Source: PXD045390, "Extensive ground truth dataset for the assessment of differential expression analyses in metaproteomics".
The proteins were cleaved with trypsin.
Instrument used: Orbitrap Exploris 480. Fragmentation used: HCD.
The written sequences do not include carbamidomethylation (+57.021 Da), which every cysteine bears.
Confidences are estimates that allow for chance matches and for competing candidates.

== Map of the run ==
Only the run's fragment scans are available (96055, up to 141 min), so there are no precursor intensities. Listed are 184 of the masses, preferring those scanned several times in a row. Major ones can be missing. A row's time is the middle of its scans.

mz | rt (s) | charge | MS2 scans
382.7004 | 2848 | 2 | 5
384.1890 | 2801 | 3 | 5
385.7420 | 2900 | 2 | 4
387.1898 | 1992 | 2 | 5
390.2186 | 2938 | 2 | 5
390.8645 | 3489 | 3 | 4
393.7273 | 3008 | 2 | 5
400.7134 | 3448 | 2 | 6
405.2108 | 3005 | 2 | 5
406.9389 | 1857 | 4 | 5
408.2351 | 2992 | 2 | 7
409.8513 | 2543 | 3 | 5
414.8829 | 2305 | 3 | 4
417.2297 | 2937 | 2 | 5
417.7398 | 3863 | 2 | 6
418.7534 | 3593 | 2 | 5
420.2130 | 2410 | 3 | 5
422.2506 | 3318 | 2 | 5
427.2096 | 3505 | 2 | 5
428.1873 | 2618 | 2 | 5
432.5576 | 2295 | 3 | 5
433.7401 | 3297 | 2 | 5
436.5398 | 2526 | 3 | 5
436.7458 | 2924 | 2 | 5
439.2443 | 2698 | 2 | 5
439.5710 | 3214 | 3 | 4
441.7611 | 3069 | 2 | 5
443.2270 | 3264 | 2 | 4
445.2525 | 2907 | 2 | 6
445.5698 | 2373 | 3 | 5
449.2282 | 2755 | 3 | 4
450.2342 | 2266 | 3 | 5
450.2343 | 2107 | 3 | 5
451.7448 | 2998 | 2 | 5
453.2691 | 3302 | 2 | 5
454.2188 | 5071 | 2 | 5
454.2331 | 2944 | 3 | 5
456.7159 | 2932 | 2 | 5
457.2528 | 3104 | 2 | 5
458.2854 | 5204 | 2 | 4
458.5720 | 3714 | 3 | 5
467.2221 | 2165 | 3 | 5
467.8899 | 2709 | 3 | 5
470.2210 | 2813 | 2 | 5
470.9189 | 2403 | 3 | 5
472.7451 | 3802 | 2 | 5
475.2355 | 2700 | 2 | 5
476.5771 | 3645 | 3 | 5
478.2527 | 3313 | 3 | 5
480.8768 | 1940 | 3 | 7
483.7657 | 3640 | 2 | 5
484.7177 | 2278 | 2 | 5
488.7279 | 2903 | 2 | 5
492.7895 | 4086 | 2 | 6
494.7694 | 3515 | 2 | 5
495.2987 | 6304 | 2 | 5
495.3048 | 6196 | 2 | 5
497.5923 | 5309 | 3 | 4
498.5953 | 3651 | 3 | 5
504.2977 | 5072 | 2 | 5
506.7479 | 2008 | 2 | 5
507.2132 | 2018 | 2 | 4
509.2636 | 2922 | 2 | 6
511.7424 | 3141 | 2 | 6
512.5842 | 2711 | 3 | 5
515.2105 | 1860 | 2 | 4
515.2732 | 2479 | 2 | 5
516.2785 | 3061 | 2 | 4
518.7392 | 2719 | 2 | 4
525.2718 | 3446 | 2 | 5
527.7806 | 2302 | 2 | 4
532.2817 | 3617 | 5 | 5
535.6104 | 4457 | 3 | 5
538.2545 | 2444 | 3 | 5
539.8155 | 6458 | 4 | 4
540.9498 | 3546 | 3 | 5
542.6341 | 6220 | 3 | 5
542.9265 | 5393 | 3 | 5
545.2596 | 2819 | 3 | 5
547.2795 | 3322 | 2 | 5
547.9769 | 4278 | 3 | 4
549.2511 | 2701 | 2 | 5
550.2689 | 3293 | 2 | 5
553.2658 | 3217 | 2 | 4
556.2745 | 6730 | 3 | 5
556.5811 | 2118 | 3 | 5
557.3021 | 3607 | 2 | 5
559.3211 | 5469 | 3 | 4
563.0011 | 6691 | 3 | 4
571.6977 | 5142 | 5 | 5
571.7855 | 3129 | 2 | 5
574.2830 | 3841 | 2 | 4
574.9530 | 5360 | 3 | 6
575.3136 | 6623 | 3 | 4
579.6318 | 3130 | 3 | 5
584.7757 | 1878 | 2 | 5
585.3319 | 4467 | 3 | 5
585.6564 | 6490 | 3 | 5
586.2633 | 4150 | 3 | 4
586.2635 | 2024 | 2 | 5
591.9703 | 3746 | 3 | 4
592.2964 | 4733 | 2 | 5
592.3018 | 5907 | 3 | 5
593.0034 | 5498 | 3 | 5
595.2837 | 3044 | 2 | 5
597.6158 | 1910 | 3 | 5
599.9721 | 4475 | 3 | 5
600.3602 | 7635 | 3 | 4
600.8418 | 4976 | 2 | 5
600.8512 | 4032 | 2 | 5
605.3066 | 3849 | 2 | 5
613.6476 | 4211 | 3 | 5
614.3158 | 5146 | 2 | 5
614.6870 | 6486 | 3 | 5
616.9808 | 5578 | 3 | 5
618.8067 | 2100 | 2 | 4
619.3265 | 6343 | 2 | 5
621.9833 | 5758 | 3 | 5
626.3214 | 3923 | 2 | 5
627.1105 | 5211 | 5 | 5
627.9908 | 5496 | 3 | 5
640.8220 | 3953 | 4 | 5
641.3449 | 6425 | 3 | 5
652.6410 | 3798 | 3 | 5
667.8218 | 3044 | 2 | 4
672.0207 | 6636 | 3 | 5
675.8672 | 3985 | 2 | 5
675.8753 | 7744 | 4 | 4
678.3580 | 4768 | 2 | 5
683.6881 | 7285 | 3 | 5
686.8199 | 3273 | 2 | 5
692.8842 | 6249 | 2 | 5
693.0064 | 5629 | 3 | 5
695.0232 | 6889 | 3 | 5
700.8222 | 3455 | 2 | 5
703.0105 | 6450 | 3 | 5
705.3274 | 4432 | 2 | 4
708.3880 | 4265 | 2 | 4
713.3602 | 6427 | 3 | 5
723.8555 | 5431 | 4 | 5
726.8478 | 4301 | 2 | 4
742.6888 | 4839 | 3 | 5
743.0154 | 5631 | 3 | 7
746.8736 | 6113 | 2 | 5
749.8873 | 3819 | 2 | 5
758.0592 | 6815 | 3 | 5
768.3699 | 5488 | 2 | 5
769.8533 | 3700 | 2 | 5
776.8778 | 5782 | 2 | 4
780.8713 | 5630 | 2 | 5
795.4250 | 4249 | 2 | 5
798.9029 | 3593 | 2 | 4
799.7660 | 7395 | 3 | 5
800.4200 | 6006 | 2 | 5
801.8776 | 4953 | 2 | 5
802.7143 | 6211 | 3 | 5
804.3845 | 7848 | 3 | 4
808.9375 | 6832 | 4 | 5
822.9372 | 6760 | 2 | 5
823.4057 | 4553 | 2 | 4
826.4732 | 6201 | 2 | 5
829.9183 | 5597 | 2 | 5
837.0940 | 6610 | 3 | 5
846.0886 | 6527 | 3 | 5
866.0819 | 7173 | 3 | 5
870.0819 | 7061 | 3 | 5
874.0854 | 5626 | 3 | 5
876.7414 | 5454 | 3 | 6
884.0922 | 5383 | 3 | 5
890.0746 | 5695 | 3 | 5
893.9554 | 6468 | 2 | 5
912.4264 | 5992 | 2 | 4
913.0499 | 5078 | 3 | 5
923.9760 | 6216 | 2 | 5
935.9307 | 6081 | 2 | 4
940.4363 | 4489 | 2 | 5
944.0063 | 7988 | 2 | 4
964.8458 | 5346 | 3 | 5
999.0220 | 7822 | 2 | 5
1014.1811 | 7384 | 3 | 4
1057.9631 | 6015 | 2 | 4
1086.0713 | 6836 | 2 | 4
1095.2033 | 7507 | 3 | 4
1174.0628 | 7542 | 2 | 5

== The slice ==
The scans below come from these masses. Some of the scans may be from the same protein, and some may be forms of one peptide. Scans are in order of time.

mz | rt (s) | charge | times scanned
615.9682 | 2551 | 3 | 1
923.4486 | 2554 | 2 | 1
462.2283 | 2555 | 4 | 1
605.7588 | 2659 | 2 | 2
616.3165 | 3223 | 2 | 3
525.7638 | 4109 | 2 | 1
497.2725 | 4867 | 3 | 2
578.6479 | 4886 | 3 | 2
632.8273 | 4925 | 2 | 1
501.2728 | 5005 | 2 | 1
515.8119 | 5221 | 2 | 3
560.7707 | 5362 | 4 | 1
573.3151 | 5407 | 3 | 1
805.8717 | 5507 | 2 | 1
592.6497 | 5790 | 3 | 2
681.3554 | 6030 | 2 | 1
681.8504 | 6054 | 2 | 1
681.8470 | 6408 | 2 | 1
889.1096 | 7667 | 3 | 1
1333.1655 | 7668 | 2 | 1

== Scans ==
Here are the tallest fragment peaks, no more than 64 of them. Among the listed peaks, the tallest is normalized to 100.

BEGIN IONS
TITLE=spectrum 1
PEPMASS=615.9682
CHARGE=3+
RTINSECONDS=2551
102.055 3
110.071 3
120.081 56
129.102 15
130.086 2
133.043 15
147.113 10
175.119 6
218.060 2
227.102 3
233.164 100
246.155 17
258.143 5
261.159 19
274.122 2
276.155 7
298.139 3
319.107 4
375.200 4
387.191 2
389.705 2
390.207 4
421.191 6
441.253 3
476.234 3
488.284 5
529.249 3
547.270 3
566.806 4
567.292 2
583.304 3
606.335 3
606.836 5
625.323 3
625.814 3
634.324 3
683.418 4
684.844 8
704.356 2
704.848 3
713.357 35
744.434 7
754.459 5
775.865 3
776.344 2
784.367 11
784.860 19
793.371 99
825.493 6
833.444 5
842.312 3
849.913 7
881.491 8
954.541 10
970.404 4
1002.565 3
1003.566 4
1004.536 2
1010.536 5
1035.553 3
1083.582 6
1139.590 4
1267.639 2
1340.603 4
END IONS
What each peak is: y1 +R 175.119 | y2 +A 246.155 | y3 +E 375.200 | y4 +L 488.284 | y6 +KQ 744.434 | y7 +H 881.491 | y7²⁺ 441.253 | y8 +E 1010.536 | y9 +E 1139.590 | y10 +Q 1267.639 | y10²⁺ 634.324 | y11²⁺ +T 684.844 | y12²⁺ +G 713.357 | y13²⁺ +C 793.371 | y13³⁺ 529.249 | y14²⁺ +I 849.913 | b2 +FI 261.159 | b3 +C 421.191 | y10-H2O²⁺ 625.323 | y10-NH3²⁺ 625.814 | y12-H2O²⁺ 704.356 | y12-NH3²⁺ 704.848 | y13-H2O²⁺ 784.367 | y13-NH3²⁺ 784.860 | b11-H2O 1340.603 | a2 233.164 | CG internal 218.060 | IC internal 274.122 | CGT internal 319.107 | imm(E) 102.055 | imm(H) 110.071 | imm(F) 120.081 | imm(C(cam)) 133.043
Matches: {"FICGTQEEHKQLEAR": "99%"}
Probably co-isolated: RATQLLAAEEK/2 at m/z 615.35, with y1 147.113 | y2 276.155 | y4 476.234 | y5 547.270 | b6 683.418 | b7 754.459 | b8 825.493 | b9 954.541 | b10 1083.582

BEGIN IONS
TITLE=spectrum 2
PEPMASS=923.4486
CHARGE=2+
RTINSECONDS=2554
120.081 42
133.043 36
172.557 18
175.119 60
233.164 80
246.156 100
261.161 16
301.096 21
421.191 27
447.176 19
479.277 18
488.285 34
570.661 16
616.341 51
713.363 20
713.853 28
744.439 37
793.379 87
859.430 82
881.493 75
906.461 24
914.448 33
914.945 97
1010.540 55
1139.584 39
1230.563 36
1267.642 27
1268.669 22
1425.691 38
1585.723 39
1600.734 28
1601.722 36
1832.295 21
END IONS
The same neutral mass as scan 1, at another charge and at about the same time. The peaks in common include that scan's y4, y6, y7, y8, y9, y10, y12²⁺ and y13²⁺.
What each peak is: y1 +R 175.119 | y2 +A 246.156 | y4 +LE 488.285 | y5 +Q 616.341 | y6 +K 744.439 | y7 +H 881.493 | y8 +E 1010.540 | y9 +E 1139.584 | y10 +Q 1267.642 | y12 +GT 1425.691 | y12²⁺ 713.363 | y13 +C 1585.723 | y13²⁺ 793.379 | b2 +FI 261.161 | b3 +C 421.191 | b10 1230.563 | b13 +QLE 1600.734 | a2 233.164 | prec-H2O²⁺ 914.448 | prec-NH3²⁺ 914.945 | imm(F) 120.081 | imm(C(cam)) 133.043
Matches: {"FICGTQEEHKQLEAR": "99%"}

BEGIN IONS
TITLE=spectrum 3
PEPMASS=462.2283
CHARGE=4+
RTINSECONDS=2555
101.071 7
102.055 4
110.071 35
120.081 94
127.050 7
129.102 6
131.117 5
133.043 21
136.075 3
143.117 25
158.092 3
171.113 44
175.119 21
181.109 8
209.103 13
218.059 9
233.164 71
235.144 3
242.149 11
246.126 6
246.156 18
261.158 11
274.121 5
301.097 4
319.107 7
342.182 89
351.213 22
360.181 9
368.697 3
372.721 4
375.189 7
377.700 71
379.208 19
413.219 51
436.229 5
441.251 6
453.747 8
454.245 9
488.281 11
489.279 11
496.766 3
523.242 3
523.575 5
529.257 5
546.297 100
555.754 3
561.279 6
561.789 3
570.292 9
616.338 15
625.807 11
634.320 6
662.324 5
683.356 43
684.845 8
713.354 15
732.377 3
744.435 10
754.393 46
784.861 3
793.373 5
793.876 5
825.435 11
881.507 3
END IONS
Same neutral mass as scan 1, in a different charge state and at about the same time. Recurring here: scan 1's y2, y4, y6, y7²⁺, y10²⁺, y11²⁺, y12²⁺ and y13²⁺.
What each peak is: y1 +R 175.119 | y2 +A 246.156 | y4 +LE 488.281 | y5 +Q 616.338 | y6 +K 744.435 | y6²⁺ 372.721 | y7²⁺ +H 441.251 | y9²⁺ +EE 570.292 | y10²⁺ +Q 634.320 | y11²⁺ +T 684.845 | y12²⁺ +G 713.354 | y13²⁺ +C 793.373 | b2 +FI 261.158 | y1-NH3 158.092 | y8-H2O²⁺ 496.766 | y10-NH3²⁺ 625.807 | y13-NH3²⁺ 784.861 | a2 233.164 | CGT-H2O internal 301.097 | CGT internal 319.107 | imm(Q) 101.071 | imm(E) 102.055 | imm(H) 110.071 | imm(F) 120.081 | imm(C(cam)) 133.043 | y13²⁺ iso1 793.876
Matches: {"FICGTQEEHKQLEAR": "99%"}

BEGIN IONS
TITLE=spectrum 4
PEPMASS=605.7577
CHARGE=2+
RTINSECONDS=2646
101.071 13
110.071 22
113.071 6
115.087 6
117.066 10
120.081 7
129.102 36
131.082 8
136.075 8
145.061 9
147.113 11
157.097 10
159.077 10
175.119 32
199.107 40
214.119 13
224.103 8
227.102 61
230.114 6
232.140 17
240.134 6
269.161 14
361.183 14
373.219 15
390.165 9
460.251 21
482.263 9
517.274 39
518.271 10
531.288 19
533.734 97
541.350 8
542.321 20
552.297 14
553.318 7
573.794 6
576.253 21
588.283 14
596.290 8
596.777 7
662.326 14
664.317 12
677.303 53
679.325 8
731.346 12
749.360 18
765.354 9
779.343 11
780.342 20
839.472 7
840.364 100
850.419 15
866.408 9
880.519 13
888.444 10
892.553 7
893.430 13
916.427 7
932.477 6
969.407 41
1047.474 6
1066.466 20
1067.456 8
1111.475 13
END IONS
What each peak is: y1 +R 175.119 | y2 +G 232.140 | y3 +E 361.183 | y4 +V 460.251 | y5 +G 517.274 | y6 +C 677.303 | y7 +Y 840.364 | y8 +E 969.407 | y9 +P 1066.466 | y9²⁺ 533.734 | b2 +GS 145.061 | b3-H2O 224.103 | a2 117.066 | a3 214.119 | GV-CO internal 129.102 | GV internal 157.097 | PE-CO internal 199.107 | PE internal 227.102 | PEY internal 390.165 | imm(Y) 136.075
Matches: {"GSPEYCGVEGR": "90%"}

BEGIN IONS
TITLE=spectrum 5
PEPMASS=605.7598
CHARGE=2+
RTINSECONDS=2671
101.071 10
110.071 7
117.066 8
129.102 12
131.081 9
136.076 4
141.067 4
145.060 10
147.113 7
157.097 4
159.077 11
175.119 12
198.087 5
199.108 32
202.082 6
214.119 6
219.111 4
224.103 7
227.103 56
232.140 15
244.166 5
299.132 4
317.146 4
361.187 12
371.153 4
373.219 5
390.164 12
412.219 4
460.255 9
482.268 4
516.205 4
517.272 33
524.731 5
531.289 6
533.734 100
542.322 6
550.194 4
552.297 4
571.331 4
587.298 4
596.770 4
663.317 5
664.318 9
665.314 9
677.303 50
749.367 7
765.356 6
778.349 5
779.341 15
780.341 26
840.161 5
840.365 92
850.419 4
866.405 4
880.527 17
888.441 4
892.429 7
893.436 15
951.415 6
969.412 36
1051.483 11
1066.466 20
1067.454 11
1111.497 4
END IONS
Same precursor as scan 4 and at about the same time. Shared peaks include that scan's y3, y4, y5, y6, y7, y8, y9 and y9²⁺.
What each peak is: y1 +R 175.119 | y2 +G 232.140 | y3 +E 361.187 | y4 +V 460.255 | y5 +G 517.272 | y6 +C 677.303 | y7 +Y 840.365 | y8 +E 969.412 | y9 +P 1066.466 | y9²⁺ 533.734 | b2 +GS 145.060 | b4 +PE 371.153 | y9-H2O²⁺ 524.731 | b3-H2O 224.103 | b5-H2O 516.205 | a2 117.066 | a3 214.119 | GV-CO internal 129.102 | GV internal 157.097 | PE-CO internal 199.108 | PE internal 227.103 | PEY internal 390.164 | PEYC internal 550.194 | imm(Y) 136.076
Matches: {"GSPEYCGVEGR": "99%"}

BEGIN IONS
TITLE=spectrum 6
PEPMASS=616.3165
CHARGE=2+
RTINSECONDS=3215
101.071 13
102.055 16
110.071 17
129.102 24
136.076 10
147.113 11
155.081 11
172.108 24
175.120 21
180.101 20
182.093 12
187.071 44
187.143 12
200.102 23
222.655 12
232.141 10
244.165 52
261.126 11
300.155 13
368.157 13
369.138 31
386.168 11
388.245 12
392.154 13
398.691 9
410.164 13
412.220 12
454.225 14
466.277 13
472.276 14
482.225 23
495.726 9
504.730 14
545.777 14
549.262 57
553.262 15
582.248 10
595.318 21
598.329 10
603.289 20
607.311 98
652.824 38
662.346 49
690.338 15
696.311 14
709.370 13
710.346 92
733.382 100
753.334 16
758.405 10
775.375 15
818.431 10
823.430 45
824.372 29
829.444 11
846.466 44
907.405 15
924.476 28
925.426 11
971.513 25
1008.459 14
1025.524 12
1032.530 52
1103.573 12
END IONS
What each peak is: y1 +R 175.120 | y5 549.262 | y6 +I 662.346 | y7 +A 733.382 | y8 +I 846.466 | y10 +GE 1032.530 | y11 +A 1103.573 | b2 +QA 200.102 | b4 +GE 386.168 | y8-NH3 829.444 | b2-H2O 182.093 | b4-H2O 368.157 | b4-NH3 369.138 | b5-NH3 482.225 | b6-NH3 553.262 | a1 101.071 | a2 172.108 | prec-H2O²⁺ 607.311 | GE internal 187.071 | GEI internal 300.155 | imm(E) 102.055
Matches: {"QAGEIAISTGER": "99%"}

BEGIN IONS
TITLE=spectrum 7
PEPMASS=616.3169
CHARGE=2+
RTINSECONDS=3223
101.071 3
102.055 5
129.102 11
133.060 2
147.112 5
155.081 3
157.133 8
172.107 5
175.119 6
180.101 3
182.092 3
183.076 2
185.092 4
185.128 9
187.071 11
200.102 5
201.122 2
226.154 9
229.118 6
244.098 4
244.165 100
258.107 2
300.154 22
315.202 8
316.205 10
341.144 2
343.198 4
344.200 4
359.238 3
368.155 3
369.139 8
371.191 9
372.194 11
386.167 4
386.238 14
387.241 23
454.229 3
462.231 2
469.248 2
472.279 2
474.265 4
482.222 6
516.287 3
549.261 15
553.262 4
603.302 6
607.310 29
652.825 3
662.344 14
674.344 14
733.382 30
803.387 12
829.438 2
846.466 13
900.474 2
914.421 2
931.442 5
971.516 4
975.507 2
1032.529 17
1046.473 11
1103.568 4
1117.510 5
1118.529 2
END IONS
Same precursor as scan 6 and at about the same time. The peaks in common include scan 6's b4, y1, y5, y6, y7, y8, y10 and y11.
What each peak is: y1 +R 175.119 | y4 +TGE 462.231 | y5 +S 549.261 | y6 +I 662.344 | y7 +A 733.382 | y8 +I 846.466 | y9 +E 975.507 | y10 +G 1032.529 | y11 +A 1103.568 | b2 +QA 200.102 | b4 +GE 386.167 | y8-NH3 829.438 | b2-H2O 182.092 | b2-NH3 183.076 | b4-H2O 368.155 | b4-NH3 369.139 | b5-NH3 482.222 | b6-NH3 553.262 | a1 101.071 | a2 172.107 | prec-H2O²⁺ 607.310 | AGE internal 258.107 | GEI internal 300.154 | AGEI internal 371.191 | imm(E) 102.055
Matches: {"QAGEIAISTGER": "99%"}

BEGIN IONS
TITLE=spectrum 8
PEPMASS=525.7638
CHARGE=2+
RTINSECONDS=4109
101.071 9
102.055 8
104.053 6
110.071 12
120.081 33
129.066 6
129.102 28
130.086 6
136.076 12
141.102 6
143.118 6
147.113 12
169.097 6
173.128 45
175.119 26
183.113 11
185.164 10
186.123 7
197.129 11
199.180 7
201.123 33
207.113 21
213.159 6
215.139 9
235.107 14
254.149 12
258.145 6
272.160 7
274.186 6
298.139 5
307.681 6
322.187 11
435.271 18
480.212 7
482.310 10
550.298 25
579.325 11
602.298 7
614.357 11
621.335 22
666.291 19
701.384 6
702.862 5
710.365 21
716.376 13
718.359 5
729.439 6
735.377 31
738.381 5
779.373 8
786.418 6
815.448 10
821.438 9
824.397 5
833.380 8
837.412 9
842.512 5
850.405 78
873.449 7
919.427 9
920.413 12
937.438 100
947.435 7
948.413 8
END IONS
What each peak is: y1 +R 175.119 | y2 +F 322.187 | y3 +L 435.271 | y4 +D 550.298 | y5 +A 621.335 | y6 +N 735.377 | y7 +D 850.405 | y8 +S 937.438 | b2 +LS 201.123 | y7-NH3 833.380 | y8-H2O 919.427 | y8-NH3 920.413 | b2-H2O 183.113 | b3-H2O 298.139 | a2 173.128 | imm(F) 120.081
Matches: {"LSDNADLFR": "99%"}

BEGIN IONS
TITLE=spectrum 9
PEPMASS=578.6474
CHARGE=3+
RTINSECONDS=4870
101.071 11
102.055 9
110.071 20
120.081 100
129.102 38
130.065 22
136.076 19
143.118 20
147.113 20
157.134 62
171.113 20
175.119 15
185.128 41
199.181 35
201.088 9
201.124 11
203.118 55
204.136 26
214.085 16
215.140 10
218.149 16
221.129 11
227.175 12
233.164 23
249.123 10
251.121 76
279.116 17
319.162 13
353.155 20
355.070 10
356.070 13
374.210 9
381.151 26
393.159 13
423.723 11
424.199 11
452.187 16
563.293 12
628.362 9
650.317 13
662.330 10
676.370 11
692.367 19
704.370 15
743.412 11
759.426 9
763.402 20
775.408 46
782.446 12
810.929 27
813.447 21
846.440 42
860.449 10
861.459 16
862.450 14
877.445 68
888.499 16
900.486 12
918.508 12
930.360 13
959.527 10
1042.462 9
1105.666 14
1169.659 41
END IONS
What each peak is: y1 +K 147.113 | y2 +A 218.149 | y6 650.317 | y8 +PV 846.440 | y8²⁺ 423.723 | y9 +I 959.527 | y11 +PI 1169.659 | y16²⁺ 810.929 | b2 +LA 185.128 | b7 662.330 | b8 +I 775.408 | b9 +I 888.499 | y1-H2O 129.102 | y2-NH3 201.124 | y8-CH4SO 782.446 | y11-CH4SO 1105.666 | b14-H2O²⁺ 692.367 | a2 157.134 | GEGH internal 381.151 | imm(E) 102.055 | imm(H) 110.071
Matches: {"LAGEGHPIIPVM[Oxidation]LGDAK": "99%"}

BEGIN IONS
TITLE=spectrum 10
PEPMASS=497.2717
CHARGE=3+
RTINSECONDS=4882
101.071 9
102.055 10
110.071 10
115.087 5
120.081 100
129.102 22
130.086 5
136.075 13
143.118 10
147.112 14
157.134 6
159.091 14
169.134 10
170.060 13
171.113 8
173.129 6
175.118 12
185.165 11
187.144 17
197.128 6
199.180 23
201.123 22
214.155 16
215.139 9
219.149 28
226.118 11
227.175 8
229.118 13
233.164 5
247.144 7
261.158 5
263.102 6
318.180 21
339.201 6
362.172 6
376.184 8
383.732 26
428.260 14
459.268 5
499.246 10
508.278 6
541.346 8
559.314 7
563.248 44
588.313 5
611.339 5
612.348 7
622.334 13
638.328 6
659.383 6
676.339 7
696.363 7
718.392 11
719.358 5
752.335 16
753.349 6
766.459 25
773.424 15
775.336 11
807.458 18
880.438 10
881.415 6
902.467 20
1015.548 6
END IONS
What each peak is: y1 +K 147.112 | y6 659.383 | y7 +N 773.424 | y8 +E 902.467 | y9 +I 1015.548 | y9²⁺ 508.278 | y11²⁺ +DL 622.334 | b2 +VF 247.144 | b3 +D 362.172 | y1-H2O 129.102 | y1-NH3 130.086 | a2 219.149 | FDL internal 376.184 | imm(E) 102.055 | imm(F) 120.081
Matches: {"VFDLIENGDALRK": "99%"}

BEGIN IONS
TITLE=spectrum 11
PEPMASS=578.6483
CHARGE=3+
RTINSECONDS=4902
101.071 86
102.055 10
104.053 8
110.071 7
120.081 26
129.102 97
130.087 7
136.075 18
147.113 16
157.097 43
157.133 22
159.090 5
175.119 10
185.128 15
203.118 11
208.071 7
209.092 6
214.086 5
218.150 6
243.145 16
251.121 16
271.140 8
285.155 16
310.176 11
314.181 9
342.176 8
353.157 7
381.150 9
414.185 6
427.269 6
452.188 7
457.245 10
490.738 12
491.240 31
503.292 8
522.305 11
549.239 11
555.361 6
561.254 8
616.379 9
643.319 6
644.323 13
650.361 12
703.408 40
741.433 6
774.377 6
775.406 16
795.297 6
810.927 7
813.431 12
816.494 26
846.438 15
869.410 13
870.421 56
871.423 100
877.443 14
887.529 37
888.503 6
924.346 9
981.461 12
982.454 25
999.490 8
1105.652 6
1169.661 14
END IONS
The same precursor as scan 9. Shared peaks include that scan's b2, b8, b9, y1, y2, y8, y11 and y16²⁺.
What each peak is: y1 +K 147.113 | y2 +A 218.150 | y8 846.438 | y11 +PII 1169.661 | y16²⁺ 810.927 | b2 +LA 185.128 | b8 775.406 | b9 +I 888.503 | y1-H2O 129.102 | y1-NH3 130.087 | b7-H2O 644.323 | a2 157.133 | imm(E) 102.055 | imm(M) 104.053 | imm(H) 110.071
Matches: {"LAGEGHPIIPVM[Oxidation]LGDAK": "90%"}
Probably co-isolated: GGGVALSLTNIR/2 at m/z 579.34, with y1 175.119 | b4 271.140 | b5 342.176 | y4 503.292 | y5 616.379 | y6 703.408 | y7 816.494 | y8 887.529

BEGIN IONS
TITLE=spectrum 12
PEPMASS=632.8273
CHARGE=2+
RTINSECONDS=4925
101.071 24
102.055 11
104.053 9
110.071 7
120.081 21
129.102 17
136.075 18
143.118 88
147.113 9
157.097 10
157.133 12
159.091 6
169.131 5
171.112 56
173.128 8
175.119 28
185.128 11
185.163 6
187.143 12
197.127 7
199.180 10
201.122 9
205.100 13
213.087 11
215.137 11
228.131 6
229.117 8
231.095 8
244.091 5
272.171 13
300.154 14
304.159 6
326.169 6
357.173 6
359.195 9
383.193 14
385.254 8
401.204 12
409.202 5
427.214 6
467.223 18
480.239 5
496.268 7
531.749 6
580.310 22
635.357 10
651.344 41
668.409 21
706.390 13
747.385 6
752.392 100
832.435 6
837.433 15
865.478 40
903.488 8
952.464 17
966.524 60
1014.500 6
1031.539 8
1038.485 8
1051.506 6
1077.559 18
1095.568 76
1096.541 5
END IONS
What each peak is: y1 +R 175.119 | y5 635.357 | y6 +A 706.390 | y7 +M 837.433 | y8 +D 952.464 | b2 +LA 185.128 | y9-H2O²⁺ 531.749 | a2 157.133 | imm(Q) 101.071 | imm(M) 104.053
Matches: {"LAQDMASLM[Oxidation]LR": "90%"}
Probably co-isolated: AVETLTALYER/2 at m/z 633.34, with b2 171.112 | b3 300.154 | y2 304.159 | b4 401.204 | y3 467.223 | y4 580.310 | y5 651.344 | y6 752.392 | y7 865.478 | y8 966.524 | y9 1095.568

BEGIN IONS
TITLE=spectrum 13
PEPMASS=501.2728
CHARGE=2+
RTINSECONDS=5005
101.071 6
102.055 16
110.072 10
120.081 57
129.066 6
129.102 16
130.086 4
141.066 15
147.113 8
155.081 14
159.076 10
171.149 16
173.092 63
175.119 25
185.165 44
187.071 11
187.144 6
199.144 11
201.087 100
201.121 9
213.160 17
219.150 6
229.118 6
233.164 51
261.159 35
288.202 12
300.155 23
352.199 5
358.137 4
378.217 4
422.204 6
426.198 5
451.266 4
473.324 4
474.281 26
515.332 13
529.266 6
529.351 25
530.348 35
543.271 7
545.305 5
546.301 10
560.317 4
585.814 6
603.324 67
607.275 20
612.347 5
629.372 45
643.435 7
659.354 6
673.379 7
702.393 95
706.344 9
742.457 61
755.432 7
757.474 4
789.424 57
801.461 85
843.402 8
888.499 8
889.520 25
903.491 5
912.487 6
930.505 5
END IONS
What each peak is: y1 +R 175.119 | y2 +L 288.202 | y3 +W 474.281 | y4 +E 603.324 | y5 +V 702.393 | y6 +V 801.461 | y7 +E 930.505 | b2 +AE 201.087 | b3 +V 300.155 | y7-H2O 912.487 | a2 173.092 | imm(E) 102.055
Matches: {"AEVVEWLR": "99%"}
Probably co-isolated: IFINGAVLR/2 at m/z 501.81, with b2 261.159 | y5 515.332 | b5 545.305 | y6 629.372 | y7 742.457 | y8 889.520

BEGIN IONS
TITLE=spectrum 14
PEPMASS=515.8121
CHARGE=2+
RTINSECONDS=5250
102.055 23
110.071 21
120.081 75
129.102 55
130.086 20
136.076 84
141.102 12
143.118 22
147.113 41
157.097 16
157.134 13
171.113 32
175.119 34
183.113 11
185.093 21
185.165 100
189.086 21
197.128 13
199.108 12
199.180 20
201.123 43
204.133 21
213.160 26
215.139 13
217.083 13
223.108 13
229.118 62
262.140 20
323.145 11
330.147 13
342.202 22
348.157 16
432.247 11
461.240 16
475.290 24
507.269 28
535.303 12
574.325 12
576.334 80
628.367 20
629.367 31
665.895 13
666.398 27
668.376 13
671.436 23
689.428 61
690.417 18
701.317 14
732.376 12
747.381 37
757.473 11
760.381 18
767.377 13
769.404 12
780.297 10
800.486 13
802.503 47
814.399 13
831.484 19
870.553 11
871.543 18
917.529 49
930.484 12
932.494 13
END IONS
What each peak is: y1 +K 147.113 | y2 +G 204.133 | y5 +GTL 475.290 | y6 +T 576.334 | y8 +II 802.503 | y9 +D 917.529 | b2 +ID 229.118 | b3 +I 342.202 | y1-H2O 129.102 | y1-NH3 130.086 | a2 201.123
Matches: {"IDIITGTLGK": "99%"}

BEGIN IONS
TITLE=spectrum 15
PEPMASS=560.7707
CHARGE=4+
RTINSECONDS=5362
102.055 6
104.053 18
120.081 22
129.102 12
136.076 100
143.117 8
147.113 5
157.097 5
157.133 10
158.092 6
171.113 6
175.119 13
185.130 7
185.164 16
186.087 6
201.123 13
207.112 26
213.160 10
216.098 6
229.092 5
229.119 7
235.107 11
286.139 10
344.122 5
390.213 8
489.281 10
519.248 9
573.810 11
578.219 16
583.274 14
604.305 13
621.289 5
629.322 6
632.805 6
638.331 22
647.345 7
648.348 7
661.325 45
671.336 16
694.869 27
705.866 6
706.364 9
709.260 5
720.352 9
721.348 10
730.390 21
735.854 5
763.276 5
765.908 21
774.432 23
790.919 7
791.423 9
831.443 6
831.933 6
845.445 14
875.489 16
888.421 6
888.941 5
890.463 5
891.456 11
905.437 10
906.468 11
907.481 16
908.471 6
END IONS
What each peak is: y1 +R 175.119 | y5 519.248 | y6 +K 647.345 | y10²⁺ 573.810 | y11²⁺ +E 638.331 | y12²⁺ +L 694.869 | y13²⁺ +A 730.390 | y14²⁺ +A 765.908 | y16²⁺ +DM 888.941 | b2 +YA 235.107 | b5 +NND 578.219 | b6 +M 709.260 | y1-NH3 158.092 | y4-NH3²⁺ 216.098 | y11-H2O²⁺ 629.322 | b7-NH3 763.276 | a2 207.112 | AL-CO internal 157.133 | AL internal 185.130 | AN internal 186.087 | NN internal 229.092 | NND internal 344.122 | imm(E) 102.055 | imm(M) 104.053 | imm(Y) 136.076 | y6 iso1 648.348
Matches: {"YANNDMAALEEELKKAEGSR with an M+1 precursor": "95%"}

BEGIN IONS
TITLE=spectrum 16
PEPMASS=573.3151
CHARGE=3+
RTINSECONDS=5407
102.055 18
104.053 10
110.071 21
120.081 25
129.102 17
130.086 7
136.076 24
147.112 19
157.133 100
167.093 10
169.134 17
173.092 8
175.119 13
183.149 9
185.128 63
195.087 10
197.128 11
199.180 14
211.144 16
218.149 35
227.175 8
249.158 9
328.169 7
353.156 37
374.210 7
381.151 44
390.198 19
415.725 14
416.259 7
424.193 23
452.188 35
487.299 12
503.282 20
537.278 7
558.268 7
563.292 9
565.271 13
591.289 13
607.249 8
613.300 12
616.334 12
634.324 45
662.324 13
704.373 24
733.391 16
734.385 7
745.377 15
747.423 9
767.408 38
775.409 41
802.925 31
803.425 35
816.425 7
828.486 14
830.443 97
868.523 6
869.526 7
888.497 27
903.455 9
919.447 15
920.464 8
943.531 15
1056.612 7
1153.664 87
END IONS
Compared with scan 9, the neutral mass is about 16.00 Da lighter. Shared peaks include scan 9's b2, b7, b8, b9, y1 and y2. Moved by the same mass, divided by the ion's charge: that scan's y6 to 634.324, y8 to 830.443, y8²⁺ to 415.725, y9 to 943.531, y11 to 1153.664.
What each peak is: y1 +K 147.112 | y2 +A 218.149 | y3²⁺ +D 167.093 | y4 +G 390.198 | y5 +L 503.282 | y6 +M 634.324 | y7 +V 733.391 | y8 +P 830.443 | y8²⁺ 415.725 | y9 +I 943.531 | y10 +I 1056.612 | y11 +P 1153.664 | y15²⁺ 767.408 | y16²⁺ +A 802.925 | b2 +LA 185.128 | b6 565.271 | b7 +P 662.324 | b8 +I 775.409 | b9 +I 888.497 | y1-H2O 129.102 | y1-NH3 130.086 | a2 157.133 | a6 537.278 | PV-CO internal 169.134 | PI-CO internal 183.149 | GH internal 195.087 | PV internal 197.128 | II-CO internal 199.180 | PI internal 211.144 | II internal 227.175 | PVM internal 328.169 | GEGH internal 381.151 | PVMLGD internal 613.300 | imm(E) 102.055 | imm(M) 104.053 | imm(H) 110.071 | y16²⁺ iso1 803.425
Matches: {"LAGEGHPIIPVMLGDAK": "99%"}
Probably co-isolated: AAGMGGIVCSAEEAAAVR/3 at m/z 573.94, with y1 175.119 | y4 416.259 | y5 487.299 | b7 558.268 | y8 816.425 | y9 903.455

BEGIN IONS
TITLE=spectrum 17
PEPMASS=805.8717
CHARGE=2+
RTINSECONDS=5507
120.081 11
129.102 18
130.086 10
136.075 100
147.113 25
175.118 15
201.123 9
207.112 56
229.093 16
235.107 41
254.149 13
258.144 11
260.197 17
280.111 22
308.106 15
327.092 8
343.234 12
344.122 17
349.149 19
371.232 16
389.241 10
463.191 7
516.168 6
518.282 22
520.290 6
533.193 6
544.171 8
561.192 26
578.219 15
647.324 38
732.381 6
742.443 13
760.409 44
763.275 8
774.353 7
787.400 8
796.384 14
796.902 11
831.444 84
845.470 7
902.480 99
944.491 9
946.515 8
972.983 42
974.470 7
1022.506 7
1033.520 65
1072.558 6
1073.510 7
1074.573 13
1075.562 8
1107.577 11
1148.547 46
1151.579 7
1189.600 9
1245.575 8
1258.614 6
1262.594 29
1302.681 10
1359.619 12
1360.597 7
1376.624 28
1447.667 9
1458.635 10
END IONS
What each peak is: y1 +K 147.113 | y2 +L 260.197 | y3 +E 389.241 | y4 +E 518.282 | y5 +E 647.324 | y6 +L 760.409 | y7 +A 831.444 | y8 +A 902.480 | y9 +M 1033.520 | y10 +D 1148.547 | y11 +N 1262.594 | y12 +N 1376.624 | y13 +A 1447.667 | b2 +YA 235.107 | b3 +N 349.149 | b4 +N 463.191 | b5 +D 578.219 | y1-H2O 129.102 | y1-NH3 130.086 | y3-H2O 371.232 | y11-NH3 1245.575 | y12-NH3 1359.619 | b5-NH3 561.192 | b7-NH3 763.275 | a2 207.112 | NN internal 229.093 | NND internal 344.122 | imm(Y) 136.075
Matches: {"YANNDMAALEEELK": "99%"}

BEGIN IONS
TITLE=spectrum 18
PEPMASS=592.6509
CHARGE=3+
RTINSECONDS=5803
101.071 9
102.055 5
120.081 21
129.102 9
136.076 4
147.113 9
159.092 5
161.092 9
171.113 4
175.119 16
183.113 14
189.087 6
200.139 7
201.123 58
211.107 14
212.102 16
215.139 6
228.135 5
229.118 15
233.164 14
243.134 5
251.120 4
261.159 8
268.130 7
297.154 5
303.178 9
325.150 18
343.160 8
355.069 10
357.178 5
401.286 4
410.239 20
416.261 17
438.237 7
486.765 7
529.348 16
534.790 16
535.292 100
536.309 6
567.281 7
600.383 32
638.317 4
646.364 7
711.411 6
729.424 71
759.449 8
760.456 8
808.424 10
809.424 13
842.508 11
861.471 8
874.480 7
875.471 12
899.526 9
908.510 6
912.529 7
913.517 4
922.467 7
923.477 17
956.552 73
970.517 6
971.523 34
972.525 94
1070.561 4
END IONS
What each peak is: y1 +K 147.113 | y8 861.471 | b2 +TS 189.087 | y1-H2O 129.102 | y4-NH3²⁺ 201.123 | y9-H2O 956.552 | a2 161.092 | imm(Q) 101.071 | imm(E) 102.055 | imm(F) 120.081
Matches: {"TSQFLSHLSNEISALK with an M+1 precursor": "25%", "ASDNKRFLDGAILEAR": "10%"}

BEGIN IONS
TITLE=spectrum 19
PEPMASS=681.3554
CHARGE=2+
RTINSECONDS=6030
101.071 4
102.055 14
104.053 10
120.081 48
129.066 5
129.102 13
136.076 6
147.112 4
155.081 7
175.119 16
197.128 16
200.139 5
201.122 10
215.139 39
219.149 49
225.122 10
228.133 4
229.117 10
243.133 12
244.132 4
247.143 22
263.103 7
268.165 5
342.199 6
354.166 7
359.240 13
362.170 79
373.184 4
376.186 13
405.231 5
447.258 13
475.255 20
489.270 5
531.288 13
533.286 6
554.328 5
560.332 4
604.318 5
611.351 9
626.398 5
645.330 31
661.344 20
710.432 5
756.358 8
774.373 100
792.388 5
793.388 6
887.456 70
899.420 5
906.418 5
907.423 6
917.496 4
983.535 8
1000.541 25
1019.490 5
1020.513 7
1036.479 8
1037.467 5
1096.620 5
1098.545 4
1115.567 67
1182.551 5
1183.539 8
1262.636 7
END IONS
Relative to scan 10, the neutral mass is about 128.10 Da lighter. Recurring here: scan 10's b2 and b3. Shifted by that mass: that scan's y6 to 531.288 (y5 here), y7 to 645.330 (y6 here), y8 to 774.373 (y7 here), y9 to 887.456 (y8 here).
What each peak is: y1 +R 175.119 | y3 +AL 359.240 | y5 +GD 531.288 | y6 +N 645.330 | y7 +E 774.373 | y8 +I 887.456 | y9 +L 1000.541 | y10 +D 1115.567 | y11 +F 1262.636 | b2 +VF 247.143 | b3 +D 362.170 | b4 +L 475.255 | y7-H2O 756.358 | y10-NH3 1098.545 | a2 219.149 | a4 447.258 | DL-CO internal 201.122 | DL internal 229.117 | FD internal 263.103 | DLI internal 342.199 | FDL internal 376.186 | FDLI internal 489.270 | imm(E) 102.055 | imm(F) 120.081
Matches: {"VFDLIENGDALR": "99%"}
Probably co-isolated: EIELEDKFENMGAQMVR/3 at m/z 680.32, with b2 243.133 | y3 405.231 | y4 533.286 | y6 661.344 | y7 792.388

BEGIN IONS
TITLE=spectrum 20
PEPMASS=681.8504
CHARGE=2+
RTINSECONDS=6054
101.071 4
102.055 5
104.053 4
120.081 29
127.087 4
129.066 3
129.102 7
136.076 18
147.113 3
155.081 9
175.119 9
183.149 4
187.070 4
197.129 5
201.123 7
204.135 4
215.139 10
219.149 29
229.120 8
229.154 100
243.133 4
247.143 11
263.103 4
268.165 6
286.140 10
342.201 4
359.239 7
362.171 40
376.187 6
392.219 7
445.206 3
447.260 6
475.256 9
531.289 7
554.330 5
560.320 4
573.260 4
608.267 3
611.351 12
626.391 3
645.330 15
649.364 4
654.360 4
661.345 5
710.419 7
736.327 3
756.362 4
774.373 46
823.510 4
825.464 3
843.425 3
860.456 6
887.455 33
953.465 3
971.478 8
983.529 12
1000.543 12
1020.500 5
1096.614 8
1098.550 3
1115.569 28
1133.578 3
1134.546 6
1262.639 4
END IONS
What each peak is: y1 +R 175.119 | y3 +AL 359.239 | y5 +GD 531.289 | y6 +N 645.330 | y7 +E 774.373 | y8 +I 887.455 | y9 +L 1000.543 | y10 +D 1115.569 | y11 +F 1262.639 | b2 +VF 247.143 | b3 +D 362.171 | b4 +L 475.256 | y7-H2O 756.362 | y10-NH3 1098.550 | a2 219.149 | a4 447.260 | DA internal 187.070 | DL-CO internal 201.123 | IE-CO internal 215.139 | DL internal 229.120 | IE internal 243.133 | FD internal 263.103 | DLI internal 342.201 | FDL internal 376.187 | imm(E) 102.055 | imm(F) 120.081
Matches: {"VFDLIENGDALR with an M+1 precursor": "90%"}

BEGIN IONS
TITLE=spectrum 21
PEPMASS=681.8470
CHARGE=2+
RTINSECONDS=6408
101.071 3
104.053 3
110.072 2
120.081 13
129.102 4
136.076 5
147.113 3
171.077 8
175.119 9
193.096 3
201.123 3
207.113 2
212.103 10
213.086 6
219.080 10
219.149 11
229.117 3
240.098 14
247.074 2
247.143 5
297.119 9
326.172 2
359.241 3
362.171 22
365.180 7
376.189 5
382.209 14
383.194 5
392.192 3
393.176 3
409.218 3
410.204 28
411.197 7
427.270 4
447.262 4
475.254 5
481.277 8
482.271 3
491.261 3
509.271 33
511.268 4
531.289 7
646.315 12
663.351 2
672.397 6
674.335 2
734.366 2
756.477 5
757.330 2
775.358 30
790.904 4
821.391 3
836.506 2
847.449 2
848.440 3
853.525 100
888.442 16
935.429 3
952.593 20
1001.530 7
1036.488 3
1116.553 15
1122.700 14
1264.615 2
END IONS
Compared with scan 19, this peptide measures about 0.98 Da heavier. Recurring here: scan 19's b2, b3, b4, y1, y3 and y5. Shifted by that mass: that scan's y6 to 646.315, y7 to 775.358, y8 to 888.442, y9 to 1001.530, y10 to 1116.553.
What each peak is: y1 +R 175.119 | y3 +AL 359.241 | y5 +GD 531.289 | y6 +N[Deamidated] 646.315 | y7 +E 775.358 | y8 +I 888.442 | y9 +L 1001.530 | y10 +D 1116.553 | b2 +VF 247.143 | b3 +D 362.171 | b4 +L 475.254 | a2 219.149 | a4 447.262 | FDL internal 376.189 | imm(F) 120.081
Matches: {"VFDLIEN[Deamidated]GDALR": "99%"}

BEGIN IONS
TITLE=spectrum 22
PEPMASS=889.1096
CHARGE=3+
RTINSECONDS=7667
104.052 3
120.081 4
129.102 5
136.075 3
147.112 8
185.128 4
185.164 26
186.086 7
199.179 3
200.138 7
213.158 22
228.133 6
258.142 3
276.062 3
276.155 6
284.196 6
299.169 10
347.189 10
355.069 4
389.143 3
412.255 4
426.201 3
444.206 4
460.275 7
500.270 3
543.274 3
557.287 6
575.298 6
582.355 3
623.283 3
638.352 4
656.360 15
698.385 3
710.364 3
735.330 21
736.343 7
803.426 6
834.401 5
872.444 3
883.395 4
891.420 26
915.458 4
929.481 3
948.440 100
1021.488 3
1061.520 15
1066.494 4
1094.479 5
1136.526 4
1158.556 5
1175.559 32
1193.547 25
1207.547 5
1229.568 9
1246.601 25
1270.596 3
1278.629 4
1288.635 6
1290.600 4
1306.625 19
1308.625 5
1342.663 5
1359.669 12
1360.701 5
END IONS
What each peak is: y1 +K 147.112 | y2 +E 276.155 | y3 +A 347.189 | y4 +L 460.275 | y5 +D 575.298 | y6 +C 735.330 | y7 +V 834.401 | y8 +G 891.420 | y9 +G 948.440 | y10 +L 1061.520 | y11 +N 1175.559 | y12 +A 1246.601 | y13 +I 1359.669 | b2 +LV 213.158 | b3 +A 284.196 | b5 +TD 500.270 | b6 +G 557.287 | b7 +V 656.360 | b8 +F 803.426 | b10 +SM 1021.488 | b11 +D 1136.526 | b12 +G 1193.547 | b13 +I 1306.625 | y1-H2O 129.102 | y2-H2O 258.142 | y11-NH3 1158.556 | y12-NH3 1229.568 | y13-NH3 1342.663 | b7-H2O 638.352 | b9-H2O 872.444 | b13-H2O 1288.635 | a2 185.164 | a13 1278.629 | IA internal 185.128 | AN internal 186.086 | NL-CO internal 200.138 | NL internal 228.133 | CD internal 276.062 | IAN internal 299.169 | IIAN internal 412.255 | imm(M) 104.052 | imm(F) 120.081
Matches: {"LVATDGVFSMDGIIANLGGVCDLAEK": "99%"}

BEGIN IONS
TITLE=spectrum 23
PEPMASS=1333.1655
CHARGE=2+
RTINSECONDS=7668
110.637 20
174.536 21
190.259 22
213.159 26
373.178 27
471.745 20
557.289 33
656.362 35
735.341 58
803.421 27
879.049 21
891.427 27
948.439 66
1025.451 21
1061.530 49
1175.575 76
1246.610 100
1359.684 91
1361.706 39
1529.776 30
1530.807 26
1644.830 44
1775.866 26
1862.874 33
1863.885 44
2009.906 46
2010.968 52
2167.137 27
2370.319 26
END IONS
The same neutral mass as scan 22, in a different charge state and at about the same time. Recurring here: that scan's b8, y6, y8, y9, y10, y11, y12 and y13.
What each peak is: y6 735.341 | y8 +GV 891.427 | y9 +G 948.439 | y10 +L 1061.530 | y11 +N 1175.575 | y12 +A 1246.610 | y13 +I 1359.684 | y15 +GI 1529.776 | y16 +D 1644.830 | y17 +M 1775.866 | y18 +S 1862.874 | b2 +LV 213.159 | b6 557.289 | b7 +V 656.362 | b8 +F 803.421 | y18 iso1 1863.885
Matches: {"LVATDGVFSMDGIIANLGGVCDLAEK": "99%"}

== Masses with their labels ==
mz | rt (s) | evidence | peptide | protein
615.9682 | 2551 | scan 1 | FICGTQEEHKQLEAR | kbl
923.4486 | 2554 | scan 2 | FICGTQEEHKQLEAR | kbl
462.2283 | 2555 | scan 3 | FICGTQEEHKQLEAR | kbl
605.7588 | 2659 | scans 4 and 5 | GSPEYCGVEGR | kbl
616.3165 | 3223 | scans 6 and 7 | QAGEIAISTGER | kbl
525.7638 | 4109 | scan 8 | LSDNADLFR | kbl
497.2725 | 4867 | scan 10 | VFDLIENGDALRK | kbl
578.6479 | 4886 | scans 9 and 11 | LAGEGHPIIPVM[Oxidation]LGDAK | kbl
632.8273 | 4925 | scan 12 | LAQDMASLM[Oxidation]LR | kbl
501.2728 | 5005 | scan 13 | AEVVEWLR | kbl
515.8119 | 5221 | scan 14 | IDIITGTLGK | kbl
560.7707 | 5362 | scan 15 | YANNDMAALEEELKKAEGSR with an M+1 precursor | kbl
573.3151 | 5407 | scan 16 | LAGEGHPIIPVMLGDAK | kbl
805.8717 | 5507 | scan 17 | YANNDMAALEEELK | kbl
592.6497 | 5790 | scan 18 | TSQFLSHLSNEISALK with an M+1 precursor (only a guess) | kbl, if the peptide is right
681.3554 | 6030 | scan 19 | VFDLIENGDALR | kbl
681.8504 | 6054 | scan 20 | VFDLIENGDALR with an M+1 precursor | kbl
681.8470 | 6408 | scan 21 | VFDLIEN[Deamidated]GDALR | kbl
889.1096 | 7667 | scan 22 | LVATDGVFSMDGIIANLGGVCDLAEK | kbl
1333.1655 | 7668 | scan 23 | LVATDGVFSMDGIIANLGGVCDLAEK | kbl

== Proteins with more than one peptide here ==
- Scans 1, 2, 3, 4, 5, 6, 7, 8, 9, 10, 11, 12, 13, 14, 15, 16, 17, 19, 20, 21, 22 and 23: 13 peptides of 2-amino-3-ketobutyrate coenzyme A ligase (kbl, Q1MDT4, Rhizobium johnstonii). These scans cover residues 32-43, 81-95, 153-172, 175-200, 222-242, 256-263, 286-298, 300-308 and 318-345 of its 395 residues. Scan 18 may belong here too.